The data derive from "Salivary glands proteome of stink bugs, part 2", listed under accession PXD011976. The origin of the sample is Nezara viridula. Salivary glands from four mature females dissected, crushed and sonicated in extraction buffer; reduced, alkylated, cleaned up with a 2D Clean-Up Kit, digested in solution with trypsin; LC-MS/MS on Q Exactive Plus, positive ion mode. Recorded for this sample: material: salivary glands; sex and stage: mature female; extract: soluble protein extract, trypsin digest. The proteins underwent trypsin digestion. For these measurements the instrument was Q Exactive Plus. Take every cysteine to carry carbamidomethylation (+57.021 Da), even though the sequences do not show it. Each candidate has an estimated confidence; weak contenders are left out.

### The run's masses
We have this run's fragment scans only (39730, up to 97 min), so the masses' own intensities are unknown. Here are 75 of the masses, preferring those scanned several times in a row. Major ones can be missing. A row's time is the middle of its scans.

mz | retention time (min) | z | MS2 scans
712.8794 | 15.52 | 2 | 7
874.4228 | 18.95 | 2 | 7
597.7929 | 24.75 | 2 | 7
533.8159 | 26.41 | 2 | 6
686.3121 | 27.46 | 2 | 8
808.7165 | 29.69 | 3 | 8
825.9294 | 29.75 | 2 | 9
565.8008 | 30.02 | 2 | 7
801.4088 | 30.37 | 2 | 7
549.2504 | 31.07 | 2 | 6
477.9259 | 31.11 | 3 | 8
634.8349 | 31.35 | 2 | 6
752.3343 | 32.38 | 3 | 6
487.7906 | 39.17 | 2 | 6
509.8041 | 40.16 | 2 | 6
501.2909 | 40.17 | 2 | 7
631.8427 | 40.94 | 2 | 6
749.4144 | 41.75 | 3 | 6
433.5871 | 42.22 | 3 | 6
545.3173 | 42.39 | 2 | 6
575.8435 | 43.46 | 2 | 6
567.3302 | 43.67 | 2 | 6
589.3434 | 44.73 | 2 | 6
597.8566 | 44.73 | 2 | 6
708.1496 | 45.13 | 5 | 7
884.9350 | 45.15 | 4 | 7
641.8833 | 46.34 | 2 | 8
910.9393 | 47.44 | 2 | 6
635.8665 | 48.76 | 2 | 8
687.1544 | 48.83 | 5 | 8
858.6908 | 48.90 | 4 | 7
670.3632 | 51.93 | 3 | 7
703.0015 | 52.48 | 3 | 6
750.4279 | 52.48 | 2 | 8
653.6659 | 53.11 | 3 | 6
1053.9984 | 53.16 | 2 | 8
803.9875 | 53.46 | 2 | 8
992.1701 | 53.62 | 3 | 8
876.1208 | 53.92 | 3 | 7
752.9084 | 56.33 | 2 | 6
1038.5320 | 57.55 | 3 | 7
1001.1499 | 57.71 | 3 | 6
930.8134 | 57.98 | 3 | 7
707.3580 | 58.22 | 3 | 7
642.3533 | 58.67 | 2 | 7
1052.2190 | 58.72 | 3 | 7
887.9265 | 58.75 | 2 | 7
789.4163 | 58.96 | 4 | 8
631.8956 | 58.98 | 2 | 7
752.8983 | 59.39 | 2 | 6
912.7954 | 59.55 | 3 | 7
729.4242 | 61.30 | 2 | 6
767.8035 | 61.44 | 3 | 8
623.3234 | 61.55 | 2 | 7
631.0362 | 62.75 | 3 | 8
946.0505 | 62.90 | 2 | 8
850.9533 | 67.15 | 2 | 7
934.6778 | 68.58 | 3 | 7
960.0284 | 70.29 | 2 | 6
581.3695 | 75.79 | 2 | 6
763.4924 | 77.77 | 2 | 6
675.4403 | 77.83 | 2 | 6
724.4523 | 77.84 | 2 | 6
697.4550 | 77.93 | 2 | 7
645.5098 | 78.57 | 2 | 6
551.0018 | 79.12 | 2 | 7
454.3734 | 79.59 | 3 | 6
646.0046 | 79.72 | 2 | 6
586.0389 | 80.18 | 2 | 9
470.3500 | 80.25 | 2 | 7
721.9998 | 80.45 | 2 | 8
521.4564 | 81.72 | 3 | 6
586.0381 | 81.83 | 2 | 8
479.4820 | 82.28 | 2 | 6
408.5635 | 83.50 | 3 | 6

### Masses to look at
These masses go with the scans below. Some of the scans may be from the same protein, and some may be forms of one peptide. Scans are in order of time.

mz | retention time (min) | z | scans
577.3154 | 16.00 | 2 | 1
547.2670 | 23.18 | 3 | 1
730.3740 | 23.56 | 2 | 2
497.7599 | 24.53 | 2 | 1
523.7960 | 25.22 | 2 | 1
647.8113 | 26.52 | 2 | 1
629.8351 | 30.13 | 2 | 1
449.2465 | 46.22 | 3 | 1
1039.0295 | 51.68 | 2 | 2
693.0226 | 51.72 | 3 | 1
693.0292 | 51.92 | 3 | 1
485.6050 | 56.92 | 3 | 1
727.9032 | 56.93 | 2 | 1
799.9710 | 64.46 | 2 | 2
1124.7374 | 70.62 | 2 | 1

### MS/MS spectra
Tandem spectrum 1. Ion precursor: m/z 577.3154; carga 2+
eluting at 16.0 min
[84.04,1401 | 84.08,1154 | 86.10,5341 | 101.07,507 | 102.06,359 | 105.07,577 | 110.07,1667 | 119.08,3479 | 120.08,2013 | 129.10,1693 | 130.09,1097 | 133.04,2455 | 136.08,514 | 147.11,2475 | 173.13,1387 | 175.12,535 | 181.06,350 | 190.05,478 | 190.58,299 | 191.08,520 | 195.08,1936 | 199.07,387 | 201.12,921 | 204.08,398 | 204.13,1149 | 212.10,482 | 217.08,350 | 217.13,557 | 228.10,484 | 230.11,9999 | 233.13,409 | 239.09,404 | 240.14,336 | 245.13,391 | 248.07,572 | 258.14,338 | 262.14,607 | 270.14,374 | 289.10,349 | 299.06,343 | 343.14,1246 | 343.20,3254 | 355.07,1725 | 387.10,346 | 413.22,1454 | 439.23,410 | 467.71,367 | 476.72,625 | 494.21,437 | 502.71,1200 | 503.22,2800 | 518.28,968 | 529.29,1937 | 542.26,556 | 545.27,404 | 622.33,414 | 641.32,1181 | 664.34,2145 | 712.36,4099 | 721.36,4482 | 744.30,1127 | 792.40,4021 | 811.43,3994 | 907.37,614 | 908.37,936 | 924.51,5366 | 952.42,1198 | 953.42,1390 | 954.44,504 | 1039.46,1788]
Marked peaks: 230.11 = b2; 924.51 = y8; 86.10 = imm L/I; 712.36 = y6; 811.43 = y7; 343.20 = b3; 147.11 = y1; 129.10 = y1-H2O; 110.07 = imm H; 413.22 = y3; 84.04 = imm E-H2O; 641.32 = y5; 84.08 = imm K-NH3; 130.09 = y1-NH3; 518.28 = y9-NH3 2+; 542.26 = y4; 101.07 = imm Q; 212.10 = b2-H2O; 102.06 = imm E; 258.14 = y2-H2O
Putative peptide: TQLVAVEHEK
Reliability: 99%
Probable second peptide in the scan: ISCAGPQTYR [z=2] - 175.12 = y1; 201.12 = b2; 439.23 = y3; 664.34 = y5; 721.36 = y6; 792.40 = y7; 1039.46 = y9

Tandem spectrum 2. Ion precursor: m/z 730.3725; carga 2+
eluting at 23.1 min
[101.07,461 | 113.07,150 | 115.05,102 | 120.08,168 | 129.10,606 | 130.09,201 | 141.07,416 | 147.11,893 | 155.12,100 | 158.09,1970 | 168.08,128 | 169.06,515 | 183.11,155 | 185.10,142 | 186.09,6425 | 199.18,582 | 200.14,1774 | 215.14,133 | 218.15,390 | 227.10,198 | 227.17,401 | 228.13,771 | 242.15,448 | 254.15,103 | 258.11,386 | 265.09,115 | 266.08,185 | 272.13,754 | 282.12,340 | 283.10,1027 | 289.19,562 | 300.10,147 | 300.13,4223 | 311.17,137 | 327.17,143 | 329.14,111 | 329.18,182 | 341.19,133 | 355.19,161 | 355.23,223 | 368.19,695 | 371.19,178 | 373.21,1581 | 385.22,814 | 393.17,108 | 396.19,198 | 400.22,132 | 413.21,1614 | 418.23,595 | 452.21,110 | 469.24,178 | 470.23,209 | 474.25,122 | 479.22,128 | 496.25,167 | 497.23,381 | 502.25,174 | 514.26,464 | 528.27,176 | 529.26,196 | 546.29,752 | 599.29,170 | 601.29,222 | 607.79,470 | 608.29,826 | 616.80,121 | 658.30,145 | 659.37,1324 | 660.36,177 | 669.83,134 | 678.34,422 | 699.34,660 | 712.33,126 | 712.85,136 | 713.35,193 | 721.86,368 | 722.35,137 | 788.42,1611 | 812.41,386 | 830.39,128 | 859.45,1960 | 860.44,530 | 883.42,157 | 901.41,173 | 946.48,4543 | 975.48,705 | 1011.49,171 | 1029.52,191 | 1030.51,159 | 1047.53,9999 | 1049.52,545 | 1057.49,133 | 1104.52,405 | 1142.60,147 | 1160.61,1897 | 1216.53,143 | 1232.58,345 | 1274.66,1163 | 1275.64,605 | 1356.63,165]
Marked peaks: 1047.53 = y10; 186.09 = b2; 946.48 = y9; 300.13 = b3; 158.09 = a2; 859.45 = y8; 1160.61 = y11; 200.14 = y2-H2O; 413.21 = b4; 788.42 = y7; 373.21 = ITSA internal; 659.37 = y6; 1274.66 = y12; 283.10 = b3-NH3; 147.11 = y1; 385.22 = a4; 228.13 = NI internal; 272.13 = a3; 546.29 = y5; 129.10 = y1-H2O; 418.23 = y4; 289.19 = y3; 169.06 = b2-NH3; 514.26 = b5; 101.07 = imm Q; 242.15 = IQ internal; 218.15 = y2; 258.11 = QE internal; 497.23 = b5-NH3; 721.86 = prec-NH3 2+; 282.12 = b3-H2O; 601.29 = b6; 130.09 = y1-NH3; 396.19 = b4-NH3; 529.26 = y5-NH3; 1029.52 = y10-H2O; 329.18 = NIT internal; 371.19 = EIQ internal; 528.27 = y5-H2O; 496.25 = b5-H2O; 1030.51 = y10-NH3; 1142.60 = y11-H2O; 311.17 = NIT-H2O internal; 215.14 = IT internal; 400.22 = y4-H2O; 168.08 = b2-H2O; 329.14 = QEA internal
Putative peptide: NANITSAEIQEAAK
Reliability: 99%

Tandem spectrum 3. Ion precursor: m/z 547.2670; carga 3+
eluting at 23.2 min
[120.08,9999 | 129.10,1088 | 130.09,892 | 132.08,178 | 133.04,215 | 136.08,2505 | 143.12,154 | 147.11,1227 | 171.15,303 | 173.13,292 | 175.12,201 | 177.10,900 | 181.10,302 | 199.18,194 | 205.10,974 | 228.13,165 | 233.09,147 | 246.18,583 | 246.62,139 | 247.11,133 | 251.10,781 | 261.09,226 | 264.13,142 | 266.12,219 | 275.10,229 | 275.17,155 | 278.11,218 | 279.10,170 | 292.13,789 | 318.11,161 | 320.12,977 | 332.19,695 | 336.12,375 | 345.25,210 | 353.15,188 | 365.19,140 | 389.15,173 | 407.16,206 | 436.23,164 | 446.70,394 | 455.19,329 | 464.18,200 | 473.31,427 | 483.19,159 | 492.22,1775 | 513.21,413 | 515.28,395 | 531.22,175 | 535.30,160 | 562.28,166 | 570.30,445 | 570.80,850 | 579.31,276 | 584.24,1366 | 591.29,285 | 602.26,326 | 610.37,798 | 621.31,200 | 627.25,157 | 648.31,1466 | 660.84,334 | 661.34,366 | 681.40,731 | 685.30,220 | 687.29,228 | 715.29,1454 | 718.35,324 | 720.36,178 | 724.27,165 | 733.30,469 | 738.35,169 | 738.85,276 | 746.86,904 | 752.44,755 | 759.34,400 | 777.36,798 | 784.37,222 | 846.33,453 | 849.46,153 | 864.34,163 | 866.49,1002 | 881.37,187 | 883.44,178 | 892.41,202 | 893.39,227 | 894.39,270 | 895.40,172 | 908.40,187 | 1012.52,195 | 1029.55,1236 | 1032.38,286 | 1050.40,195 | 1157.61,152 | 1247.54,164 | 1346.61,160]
Marked peaks: 120.08 = imm F; 136.08 = imm Y; 584.24 = b10 2+; 1029.55 = y9; 147.11 = y1; 129.10 = y1-H2O; 866.49 = y8; 320.12 = b3; 205.10 = b2; 746.86 = y13 2+; 177.10 = a2; 130.09 = y1-NH3; 570.80 = y10-NH3 2+; 610.37 = y5; 292.13 = a3; 251.10 = DY-CO internal; 752.44 = y7; 681.40 = y6; 246.18 = y2; 473.31 = y4; 515.28 = y9 2+; 336.12 = GDY internal; 661.34 = y11 2+ 13C; 660.84 = y11 2+; 455.19 = a4; 718.35 = y12 2+; 173.13 = y3 2+; 579.31 = y10 2+; 266.12 = HQ internal; 278.11 = YN internal; 345.25 = y3; 407.16 = DYQ internal; 464.18 = GDYQ internal; 1012.52 = y9-NH3; 279.10 = DY internal; 228.13 = QV internal; 436.23 = AHQV internal; 483.19 = b4; 849.46 = y8-NH3; 1157.61 = y10; 365.19 = HQV internal
Putative peptide: FGDYQYNAAHQVVK
Reliability: 99%

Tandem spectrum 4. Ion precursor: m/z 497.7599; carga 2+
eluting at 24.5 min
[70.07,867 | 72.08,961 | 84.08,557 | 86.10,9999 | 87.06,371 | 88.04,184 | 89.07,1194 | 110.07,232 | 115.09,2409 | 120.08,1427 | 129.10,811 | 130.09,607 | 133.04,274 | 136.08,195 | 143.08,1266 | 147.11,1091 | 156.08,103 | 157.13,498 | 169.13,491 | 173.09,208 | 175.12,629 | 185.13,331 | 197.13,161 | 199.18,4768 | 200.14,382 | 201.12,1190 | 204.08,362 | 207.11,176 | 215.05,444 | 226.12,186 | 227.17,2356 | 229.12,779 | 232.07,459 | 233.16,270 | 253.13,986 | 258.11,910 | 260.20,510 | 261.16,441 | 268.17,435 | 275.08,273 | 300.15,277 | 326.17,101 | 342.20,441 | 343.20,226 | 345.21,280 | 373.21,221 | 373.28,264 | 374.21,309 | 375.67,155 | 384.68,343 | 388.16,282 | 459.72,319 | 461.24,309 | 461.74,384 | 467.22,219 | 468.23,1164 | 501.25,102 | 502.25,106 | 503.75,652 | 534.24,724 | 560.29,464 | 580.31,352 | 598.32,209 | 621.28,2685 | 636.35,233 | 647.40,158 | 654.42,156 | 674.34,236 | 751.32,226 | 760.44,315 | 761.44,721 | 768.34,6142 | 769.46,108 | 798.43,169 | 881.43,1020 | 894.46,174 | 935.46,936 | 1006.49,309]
Marked peaks: 86.10 = imm L/I; 768.34 = y6; 199.18 = a2; 621.28 = y5; 227.17 = b2; 120.08 = imm F; 881.43 = y7; 534.24 = y4; 175.12 = y1; 232.07 = CA internal; 204.08 = CA-CO internal; 384.68 = y6 2+; 374.21 = y3; 133.04 = imm C(cam); 751.32 = y6-NH3; 375.67 = y6-H2O 2+
Putative peptide: ILFSCAQR
Reliability: 99%

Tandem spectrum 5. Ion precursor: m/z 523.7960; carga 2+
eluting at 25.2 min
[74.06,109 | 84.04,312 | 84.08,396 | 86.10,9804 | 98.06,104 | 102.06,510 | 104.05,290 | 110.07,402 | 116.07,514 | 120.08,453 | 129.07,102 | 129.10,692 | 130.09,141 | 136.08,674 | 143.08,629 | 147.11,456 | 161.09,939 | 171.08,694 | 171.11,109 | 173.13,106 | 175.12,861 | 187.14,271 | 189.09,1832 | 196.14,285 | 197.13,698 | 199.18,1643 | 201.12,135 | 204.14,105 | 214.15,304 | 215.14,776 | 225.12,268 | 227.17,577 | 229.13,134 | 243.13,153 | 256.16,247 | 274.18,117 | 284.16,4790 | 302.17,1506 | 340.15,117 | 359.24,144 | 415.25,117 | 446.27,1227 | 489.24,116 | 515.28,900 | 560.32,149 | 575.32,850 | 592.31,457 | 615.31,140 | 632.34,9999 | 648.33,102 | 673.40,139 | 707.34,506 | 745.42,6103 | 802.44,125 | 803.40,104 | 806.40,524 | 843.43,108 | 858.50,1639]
Marked peaks: 632.34 = y6; 86.10 = imm L/I; 745.42 = y7; 284.16 = b3-H2O; 189.09 = b2; 199.18 = II-CO internal; 858.50 = y8; 302.17 = b3; 446.27 = y4; 161.09 = a2; 515.28 = prec-NH3 2+; 175.12 = y1; 575.32 = y5; 215.14 = TI internal; 197.13 = TI-H2O internal; 171.08 = b2-H2O; 227.17 = II internal; 102.06 = imm E; 84.04 = imm E-H2O; 187.14 = TI-CO internal; 359.24 = y3; 615.31 = y6-NH3; 201.12 = SI internal; 229.13 = y2-NH3; 274.18 = a3; 415.25 = b4; 171.11 = IG internal; 74.06 = imm T; 173.13 = SI-CO internal
Putative peptide: STIIGESIAR
Reliability: 99%

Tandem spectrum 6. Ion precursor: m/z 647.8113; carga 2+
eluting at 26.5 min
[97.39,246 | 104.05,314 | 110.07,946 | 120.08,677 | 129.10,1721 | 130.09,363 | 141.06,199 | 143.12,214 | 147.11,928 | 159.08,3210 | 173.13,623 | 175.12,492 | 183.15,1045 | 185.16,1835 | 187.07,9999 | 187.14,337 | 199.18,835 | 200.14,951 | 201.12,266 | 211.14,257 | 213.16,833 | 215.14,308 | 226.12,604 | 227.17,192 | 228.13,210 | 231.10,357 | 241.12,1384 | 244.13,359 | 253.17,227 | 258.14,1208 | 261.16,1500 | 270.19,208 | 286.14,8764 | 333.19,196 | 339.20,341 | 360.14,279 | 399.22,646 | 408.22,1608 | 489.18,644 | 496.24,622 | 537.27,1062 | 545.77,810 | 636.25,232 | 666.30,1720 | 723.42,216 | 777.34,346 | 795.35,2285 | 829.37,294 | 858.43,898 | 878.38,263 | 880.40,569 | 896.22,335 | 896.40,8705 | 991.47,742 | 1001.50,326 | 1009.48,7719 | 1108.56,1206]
Marked peaks: 187.07 = b2; 286.14 = b3; 896.40 = y7; 1009.48 = y8; 159.08 = a2; 795.35 = y6; 185.16 = VL-CO internal; 129.10 = y1-H2O; 666.30 = y5; 408.22 = y3; 261.16 = y2; 258.14 = a3; 537.27 = y4; 147.11 = y1; 213.16 = VL internal; 545.77 = y9-H2O 2+; 991.47 = y8-H2O; 120.08 = imm F; 399.22 = b4; 489.18 = TEEE internal; 496.24 = y8-H2O 2+; 130.09 = y1-NH3; 244.13 = y2-NH3; 231.10 = TE internal; 777.34 = y6-H2O; 187.14 = LT-CO internal; 215.14 = LT internal; 360.14 = TEE internal
Putative peptide: DAVLTEEEFNK
Reliability: 99%

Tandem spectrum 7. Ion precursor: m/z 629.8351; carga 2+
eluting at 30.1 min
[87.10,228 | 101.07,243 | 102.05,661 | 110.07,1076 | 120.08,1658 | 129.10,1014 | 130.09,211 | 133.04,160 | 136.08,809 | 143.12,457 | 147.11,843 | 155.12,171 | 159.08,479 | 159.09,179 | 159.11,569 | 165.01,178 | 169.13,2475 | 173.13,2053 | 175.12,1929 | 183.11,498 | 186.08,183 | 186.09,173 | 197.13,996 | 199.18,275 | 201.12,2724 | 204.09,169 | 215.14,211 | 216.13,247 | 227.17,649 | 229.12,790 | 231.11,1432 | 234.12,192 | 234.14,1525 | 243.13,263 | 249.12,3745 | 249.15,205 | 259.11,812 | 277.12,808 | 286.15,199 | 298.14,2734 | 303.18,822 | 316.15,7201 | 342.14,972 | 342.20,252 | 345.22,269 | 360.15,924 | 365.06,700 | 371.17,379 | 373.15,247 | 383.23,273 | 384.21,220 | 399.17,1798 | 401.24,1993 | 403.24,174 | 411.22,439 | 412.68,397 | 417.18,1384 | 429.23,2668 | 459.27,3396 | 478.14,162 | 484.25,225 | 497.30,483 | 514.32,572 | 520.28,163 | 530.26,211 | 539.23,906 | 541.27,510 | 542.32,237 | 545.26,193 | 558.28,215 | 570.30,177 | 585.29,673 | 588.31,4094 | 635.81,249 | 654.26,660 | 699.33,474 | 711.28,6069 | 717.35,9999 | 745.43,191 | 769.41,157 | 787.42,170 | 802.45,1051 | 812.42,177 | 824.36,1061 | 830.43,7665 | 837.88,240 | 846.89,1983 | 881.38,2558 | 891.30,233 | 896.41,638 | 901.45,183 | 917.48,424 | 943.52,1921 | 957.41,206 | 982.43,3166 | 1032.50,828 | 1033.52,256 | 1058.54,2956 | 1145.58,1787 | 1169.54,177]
Marked peaks: 717.35 = y6; 830.43 = y7; 316.15 = b3; 588.31 = y5; 459.27 = y4; 1058.54 = y9; 298.14 = b3-H2O; 201.12 = b2; 429.23 = b4; 173.13 = a2; 401.24 = a4; 175.12 = y1; 943.52 = y8; 1145.58 = y10; 303.18 = y2; 229.12 = DL internal; 102.05 = imm E; 227.17 = LL internal; 514.32 = a5; 183.11 = b2-H2O; 411.22 = b4-H2O; 199.18 = LL-CO internal; 243.13 = LE internal; 342.20 = DLL internal; 101.07 = imm Q; 542.32 = b5; 215.14 = LE-CO internal; 286.15 = y2-NH3; 570.30 = y5-H2O
Putative peptide: LSDLLEEGVQR
Reliability: 99%

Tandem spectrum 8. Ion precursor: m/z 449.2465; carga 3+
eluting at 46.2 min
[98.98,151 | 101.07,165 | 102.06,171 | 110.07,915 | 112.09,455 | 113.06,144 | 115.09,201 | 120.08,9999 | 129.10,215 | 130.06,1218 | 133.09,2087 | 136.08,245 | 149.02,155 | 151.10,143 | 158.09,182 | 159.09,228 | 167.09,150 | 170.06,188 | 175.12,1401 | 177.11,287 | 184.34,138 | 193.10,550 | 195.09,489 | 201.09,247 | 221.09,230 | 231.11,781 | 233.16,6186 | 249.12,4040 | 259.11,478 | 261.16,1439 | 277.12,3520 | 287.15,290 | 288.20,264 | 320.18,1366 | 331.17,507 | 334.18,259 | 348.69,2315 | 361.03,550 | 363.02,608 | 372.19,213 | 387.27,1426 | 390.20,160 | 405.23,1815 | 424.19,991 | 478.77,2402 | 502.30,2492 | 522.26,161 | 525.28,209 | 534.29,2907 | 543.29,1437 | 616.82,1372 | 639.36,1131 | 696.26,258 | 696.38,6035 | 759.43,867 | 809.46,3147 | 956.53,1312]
Marked peaks: 120.08 = imm F; 233.16 = a2; 696.38 = y6; 249.12 = FE-CO internal; 277.12 = FE internal; 809.46 = y7; 534.29 = y9-H2O 2+; 502.30 = y4; 478.77 = y8 2+; 348.69 = y6 2+; 405.23 = y7 2+; 261.16 = b2; 543.29 = y9 2+; 387.27 = y3; 175.12 = y1; 616.82 = y10 2+; 320.18 = y5 2+; 956.53 = y8; 639.36 = y5; 424.19 = FEF internal; 110.07 = imm H; 195.09 = GH internal; 259.11 = FE-H2O internal; 112.09 = imm R-NH3; 288.20 = y2; 372.19 = b3-H2O; 158.09 = y1-NH3; 102.06 = imm E; 390.20 = b3; 167.09 = GH-CO internal
Putative peptide: LFEFLGHDVLR
Reliability: 99%

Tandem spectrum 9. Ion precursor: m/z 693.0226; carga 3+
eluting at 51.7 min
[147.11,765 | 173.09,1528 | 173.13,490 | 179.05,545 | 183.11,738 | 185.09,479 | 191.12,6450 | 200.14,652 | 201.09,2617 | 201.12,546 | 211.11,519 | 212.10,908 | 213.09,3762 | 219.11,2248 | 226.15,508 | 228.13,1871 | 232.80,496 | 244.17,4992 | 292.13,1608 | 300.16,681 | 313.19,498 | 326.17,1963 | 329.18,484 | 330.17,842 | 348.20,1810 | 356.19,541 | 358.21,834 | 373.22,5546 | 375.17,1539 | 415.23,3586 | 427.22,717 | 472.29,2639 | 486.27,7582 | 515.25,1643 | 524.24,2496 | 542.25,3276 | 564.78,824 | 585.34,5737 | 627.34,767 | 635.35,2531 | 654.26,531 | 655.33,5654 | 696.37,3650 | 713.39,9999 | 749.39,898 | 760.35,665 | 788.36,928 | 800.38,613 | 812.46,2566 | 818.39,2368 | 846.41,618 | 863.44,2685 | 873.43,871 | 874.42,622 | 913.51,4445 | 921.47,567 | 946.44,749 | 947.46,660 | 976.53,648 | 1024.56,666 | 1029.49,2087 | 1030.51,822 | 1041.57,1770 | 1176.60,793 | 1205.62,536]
Marked peaks: 713.39 = y7; 486.27 = y5; 191.12 = a2; 585.34 = y6; 655.33 = PDITDL internal; 244.17 = y2; 913.51 = y9; 213.09 = PD internal; 696.37 = y7-NH3; 415.23 = y4; 542.25 = PDITD internal; 812.46 = y8; 219.11 = b2; 326.17 = PDI internal; 228.13 = VQ internal; 1041.57 = y10; 292.13 = YQ internal; 212.10 = NP internal; 873.43 = b8; 330.17 = DIT internal; 358.21 = y3; 147.11 = y1; 183.11 = TV-H2O internal; 427.22 = PDIT internal; 760.35 = b7; 200.14 = VQ-CO internal; 921.47 = y17-NH3 2+; 201.12 = TV internal; 356.19 = QVAG internal; 226.15 = y2-H2O; 173.13 = TV-CO internal; 329.18 = QTV internal; 185.09 = PD-CO internal
Putative peptide: AFPDITDLYQTVQVAGNPK
Reliability: 99%
Probable second peptide in the scan: AEVSCQLLAELNNYVPTR [z=3] - 201.09 = b2; 300.16 = b3; 373.22 = y3; 472.29 = y4; 635.35 = y5; 749.39 = y6; 788.36 = b7; 863.44 = y7; 1176.60 = y10

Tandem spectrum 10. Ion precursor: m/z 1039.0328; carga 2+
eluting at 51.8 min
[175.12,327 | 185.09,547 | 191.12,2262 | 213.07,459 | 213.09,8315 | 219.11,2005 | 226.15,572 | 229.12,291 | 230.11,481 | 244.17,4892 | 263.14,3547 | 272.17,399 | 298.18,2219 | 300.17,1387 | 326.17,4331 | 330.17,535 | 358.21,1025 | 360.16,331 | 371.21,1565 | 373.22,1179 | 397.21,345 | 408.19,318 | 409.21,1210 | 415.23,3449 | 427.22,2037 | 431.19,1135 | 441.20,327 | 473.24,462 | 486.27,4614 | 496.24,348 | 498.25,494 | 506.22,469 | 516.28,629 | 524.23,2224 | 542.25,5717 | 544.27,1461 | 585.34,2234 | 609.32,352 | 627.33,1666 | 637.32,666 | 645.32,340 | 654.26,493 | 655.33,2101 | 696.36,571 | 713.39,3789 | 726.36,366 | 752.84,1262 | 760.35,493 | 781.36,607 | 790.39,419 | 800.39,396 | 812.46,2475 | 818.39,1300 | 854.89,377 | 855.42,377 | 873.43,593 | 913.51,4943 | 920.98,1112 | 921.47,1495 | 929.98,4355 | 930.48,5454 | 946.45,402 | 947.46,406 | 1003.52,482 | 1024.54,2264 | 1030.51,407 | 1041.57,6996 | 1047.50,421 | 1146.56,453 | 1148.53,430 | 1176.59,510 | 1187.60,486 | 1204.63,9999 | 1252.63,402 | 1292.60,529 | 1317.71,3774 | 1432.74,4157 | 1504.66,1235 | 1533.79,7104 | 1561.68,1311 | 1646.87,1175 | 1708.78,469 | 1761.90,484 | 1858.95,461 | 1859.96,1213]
Same neutral mass as scan 9, at another charge and at about the same time. Shared peaks include scan 9's y3, y4, y5, y6, y7, y8, y9 and y10.
Marked peaks: 1204.63 = y11; 213.09 = PD internal; 1533.79 = y14; 1041.57 = y10; 542.25 = PDITD internal; 930.48 = y17 2+ 13C; 913.51 = y9; 244.17 = y2; 486.27 = y5; 929.98 = y17 2+; 326.17 = PDI internal; 1432.74 = y13; 713.39 = y7; 1317.71 = y12; 415.23 = y4; 812.46 = y8; 1024.54 = y10-NH3; 191.12 = a2; 585.34 = y6; 655.33 = PDITDL internal; 427.22 = PDIT internal; 219.11 = b2; 921.47 = y17-NH3 2+; 544.27 = b5; 1646.87 = y15; 431.19 = b4; 920.98 = y17-H2O 2+; 358.21 = y3; 516.28 = a5; 873.43 = b8; 226.15 = y2-H2O; 696.36 = y7-NH3; 185.09 = PD-CO internal; 330.17 = DIT internal; 760.35 = b7; 1187.60 = y11-NH3; 1761.90 = y16; 1003.52 = y18 2+; 230.11 = QT internal; 473.24 = FPDI internal; 1858.95 = y17; 1030.51 = prec-NH3 2+; 855.42 = b8-H2O; 645.32 = b6; 360.16 = FPD internal; 229.12 = DI internal
Putative peptide: AFPDITDLYQTVQVAGNPK
Reliability: 99%

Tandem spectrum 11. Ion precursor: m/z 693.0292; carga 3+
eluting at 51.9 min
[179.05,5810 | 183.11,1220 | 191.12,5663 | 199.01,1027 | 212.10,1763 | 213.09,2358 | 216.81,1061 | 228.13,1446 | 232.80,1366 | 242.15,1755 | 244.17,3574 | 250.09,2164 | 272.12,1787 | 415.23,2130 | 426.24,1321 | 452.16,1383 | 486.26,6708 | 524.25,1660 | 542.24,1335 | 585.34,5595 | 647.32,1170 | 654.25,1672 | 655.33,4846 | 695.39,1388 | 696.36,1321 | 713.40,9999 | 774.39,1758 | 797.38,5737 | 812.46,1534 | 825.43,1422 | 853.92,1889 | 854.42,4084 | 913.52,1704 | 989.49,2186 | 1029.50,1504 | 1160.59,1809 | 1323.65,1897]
Same neutral mass as scan 10, in a different charge state and at about the same time. Shared peaks include that scan's y2, y4, y5, y6, y7, y8 and y9.
Marked peaks: 713.40 = y7; 486.26 = y5; 191.12 = a2; 585.34 = y6; 655.33 = PDITDL internal; 244.17 = y2; 415.23 = y4; 913.52 = y9; 812.46 = y8; 228.13 = VAG internal; 542.24 = PDITD internal; 696.36 = y7-NH3
Putative peptide: AFPDITDLYQTVQVAGNPK
Reliability: 90%

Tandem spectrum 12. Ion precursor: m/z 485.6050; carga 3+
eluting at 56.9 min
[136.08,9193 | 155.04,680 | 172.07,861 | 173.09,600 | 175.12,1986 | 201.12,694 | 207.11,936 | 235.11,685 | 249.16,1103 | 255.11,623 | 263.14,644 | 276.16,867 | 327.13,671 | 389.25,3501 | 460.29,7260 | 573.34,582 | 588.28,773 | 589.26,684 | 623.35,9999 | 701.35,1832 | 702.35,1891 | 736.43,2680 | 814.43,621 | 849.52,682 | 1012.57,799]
Marked peaks: 623.35 = y5; 136.08 = imm Y; 460.29 = y4; 389.25 = y3; 736.43 = y6; 175.12 = y1; 702.35 = b7-NH3; 701.35 = b7-H2O; 207.11 = YA-CO internal; 276.16 = y2; 172.07 = b2; 1012.57 = y8; 235.11 = YA internal; 589.26 = b6-NH3; 849.52 = y7; 155.04 = b2-NH3; 327.13 = b4-NH3; 263.14 = VY internal; 255.11 = b3-H2O; 814.43 = b8-H2O; 173.09 = TA internal
Putative peptide: GNTAVYLLYALTR
Reliability: 99%

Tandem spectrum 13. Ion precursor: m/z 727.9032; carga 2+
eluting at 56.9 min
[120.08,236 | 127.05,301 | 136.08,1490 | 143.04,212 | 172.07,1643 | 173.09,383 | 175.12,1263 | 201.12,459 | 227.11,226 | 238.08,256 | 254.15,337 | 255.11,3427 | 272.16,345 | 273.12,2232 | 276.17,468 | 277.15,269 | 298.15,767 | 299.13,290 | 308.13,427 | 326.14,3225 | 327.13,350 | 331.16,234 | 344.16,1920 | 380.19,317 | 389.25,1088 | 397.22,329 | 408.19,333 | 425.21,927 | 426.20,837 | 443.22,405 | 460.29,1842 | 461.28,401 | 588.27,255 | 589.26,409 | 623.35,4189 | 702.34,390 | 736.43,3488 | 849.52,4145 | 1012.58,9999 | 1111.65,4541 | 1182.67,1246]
The same neutral mass as scan 12, in a different charge state and at about the same time. The peaks in common include that scan's y1, y2, y3, y4, y5, y6, y7 and y8.
Marked peaks: 1012.58 = y8; 1111.65 = y9; 623.35 = y5; 849.52 = y7; 736.43 = y6; 255.11 = b3-H2O; 326.14 = b4-H2O; 273.12 = b3; 344.16 = b4; 460.29 = y4; 172.07 = b2; 136.08 = imm Y; 175.12 = y1; 1182.67 = y10; 389.25 = y3; 425.21 = b5-H2O; 426.20 = b5-NH3; 276.17 = y2; 589.26 = b6-NH3; 443.22 = b5; 702.34 = b7-NH3; 173.09 = TA internal; 327.13 = b4-NH3; 272.16 = TAV internal; 254.15 = TAV-H2O internal; 277.15 = YL internal; 588.27 = b6-H2O
Putative peptide: GNTAVYLLYALTR
Reliability: 99%

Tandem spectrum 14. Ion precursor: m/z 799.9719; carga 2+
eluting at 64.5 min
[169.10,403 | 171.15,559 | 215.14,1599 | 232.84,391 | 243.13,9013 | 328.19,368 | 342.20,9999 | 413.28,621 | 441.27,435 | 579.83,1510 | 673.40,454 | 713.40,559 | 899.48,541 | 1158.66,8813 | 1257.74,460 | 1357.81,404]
Marked peaks: 342.20 = b3; 243.13 = b2; 1158.66 = y10; 215.14 = a2; 579.83 = y10 2+; 413.28 = a4; 1257.74 = y11; 673.40 = y5; 441.27 = b4; 169.10 = PA internal; 328.19 = EVV internal
Putative peptide: IEVVPAGFINLWLK
Reliability: 90%

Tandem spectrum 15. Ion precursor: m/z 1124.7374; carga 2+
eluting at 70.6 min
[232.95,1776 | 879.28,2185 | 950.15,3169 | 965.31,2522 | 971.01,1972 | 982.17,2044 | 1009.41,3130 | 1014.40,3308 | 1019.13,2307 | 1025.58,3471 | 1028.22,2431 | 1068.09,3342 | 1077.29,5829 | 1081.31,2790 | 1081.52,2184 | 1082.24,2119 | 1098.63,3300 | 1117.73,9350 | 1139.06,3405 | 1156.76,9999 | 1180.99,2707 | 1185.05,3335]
Marked peaks: -
Putative peptide: unidentified

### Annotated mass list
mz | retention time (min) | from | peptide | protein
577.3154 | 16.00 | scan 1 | TQLVAVEHEK | Arginyl tRNA synthetase N-terminal domain-containing protein (A0A9P0MUT7)
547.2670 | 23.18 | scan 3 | FGDYQYNAAHQVVK | Arginyl tRNA synthetase N-terminal domain-containing protein (A0A9P0MUT7)
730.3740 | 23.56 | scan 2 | NANITSAEIQEAAK | Arginyl tRNA synthetase N-terminal domain-containing protein (A0A9P0MUT7)
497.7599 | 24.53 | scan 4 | ILFSCAQR | Arginyl tRNA synthetase N-terminal domain-containing protein (A0A9P0MUT7)
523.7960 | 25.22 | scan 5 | STIIGESIAR | Arginyl tRNA synthetase N-terminal domain-containing protein (A0A9P0MUT7)
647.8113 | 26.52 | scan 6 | DAVLTEEEFNK | Arginyl tRNA synthetase N-terminal domain-containing protein (A0A9P0MUT7)
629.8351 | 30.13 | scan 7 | LSDLLEEGVQR | Arginyl tRNA synthetase N-terminal domain-containing protein (A0A9P0MUT7)
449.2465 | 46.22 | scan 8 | LFEFLGHDVLR | Arginyl tRNA synthetase N-terminal domain-containing protein (A0A9P0MUT7)
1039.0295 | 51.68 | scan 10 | AFPDITDLYQTVQVAGNPK | Arginyl tRNA synthetase N-terminal domain-containing protein (A0A9P0MUT7)
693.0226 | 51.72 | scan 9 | AFPDITDLYQTVQVAGNPK | Arginyl tRNA synthetase N-terminal domain-containing protein (A0A9P0MUT7)
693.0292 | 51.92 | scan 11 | AFPDITDLYQTVQVAGNPK | Arginyl tRNA synthetase N-terminal domain-containing protein (A0A9P0MUT7)
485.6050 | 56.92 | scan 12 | GNTAVYLLYALTR | Arginyl tRNA synthetase N-terminal domain-containing protein (A0A9P0MUT7)
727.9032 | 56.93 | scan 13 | GNTAVYLLYALTR | Arginyl tRNA synthetase N-terminal domain-containing protein (A0A9P0MUT7)
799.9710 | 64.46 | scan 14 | IEVVPAGFINLWLK | Arginyl tRNA synthetase N-terminal domain-containing protein (A0A9P0MUT7)
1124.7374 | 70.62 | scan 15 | unknown | -

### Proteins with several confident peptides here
- Scans 1, 2, 3, 4, 5, 6, 7, 8, 9, 10, 11, 12, 13 and 14: 11 peptides of Arginyl tRNA synthetase N-terminal domain-containing protein (NEZAVI_LOCUS15576, A0A9P0MUT7). These scans cover residues 107-139, 170-183, 208-228, 293-300, 337-347, 358-368, 378-390 and 397-420 of its 566 residues.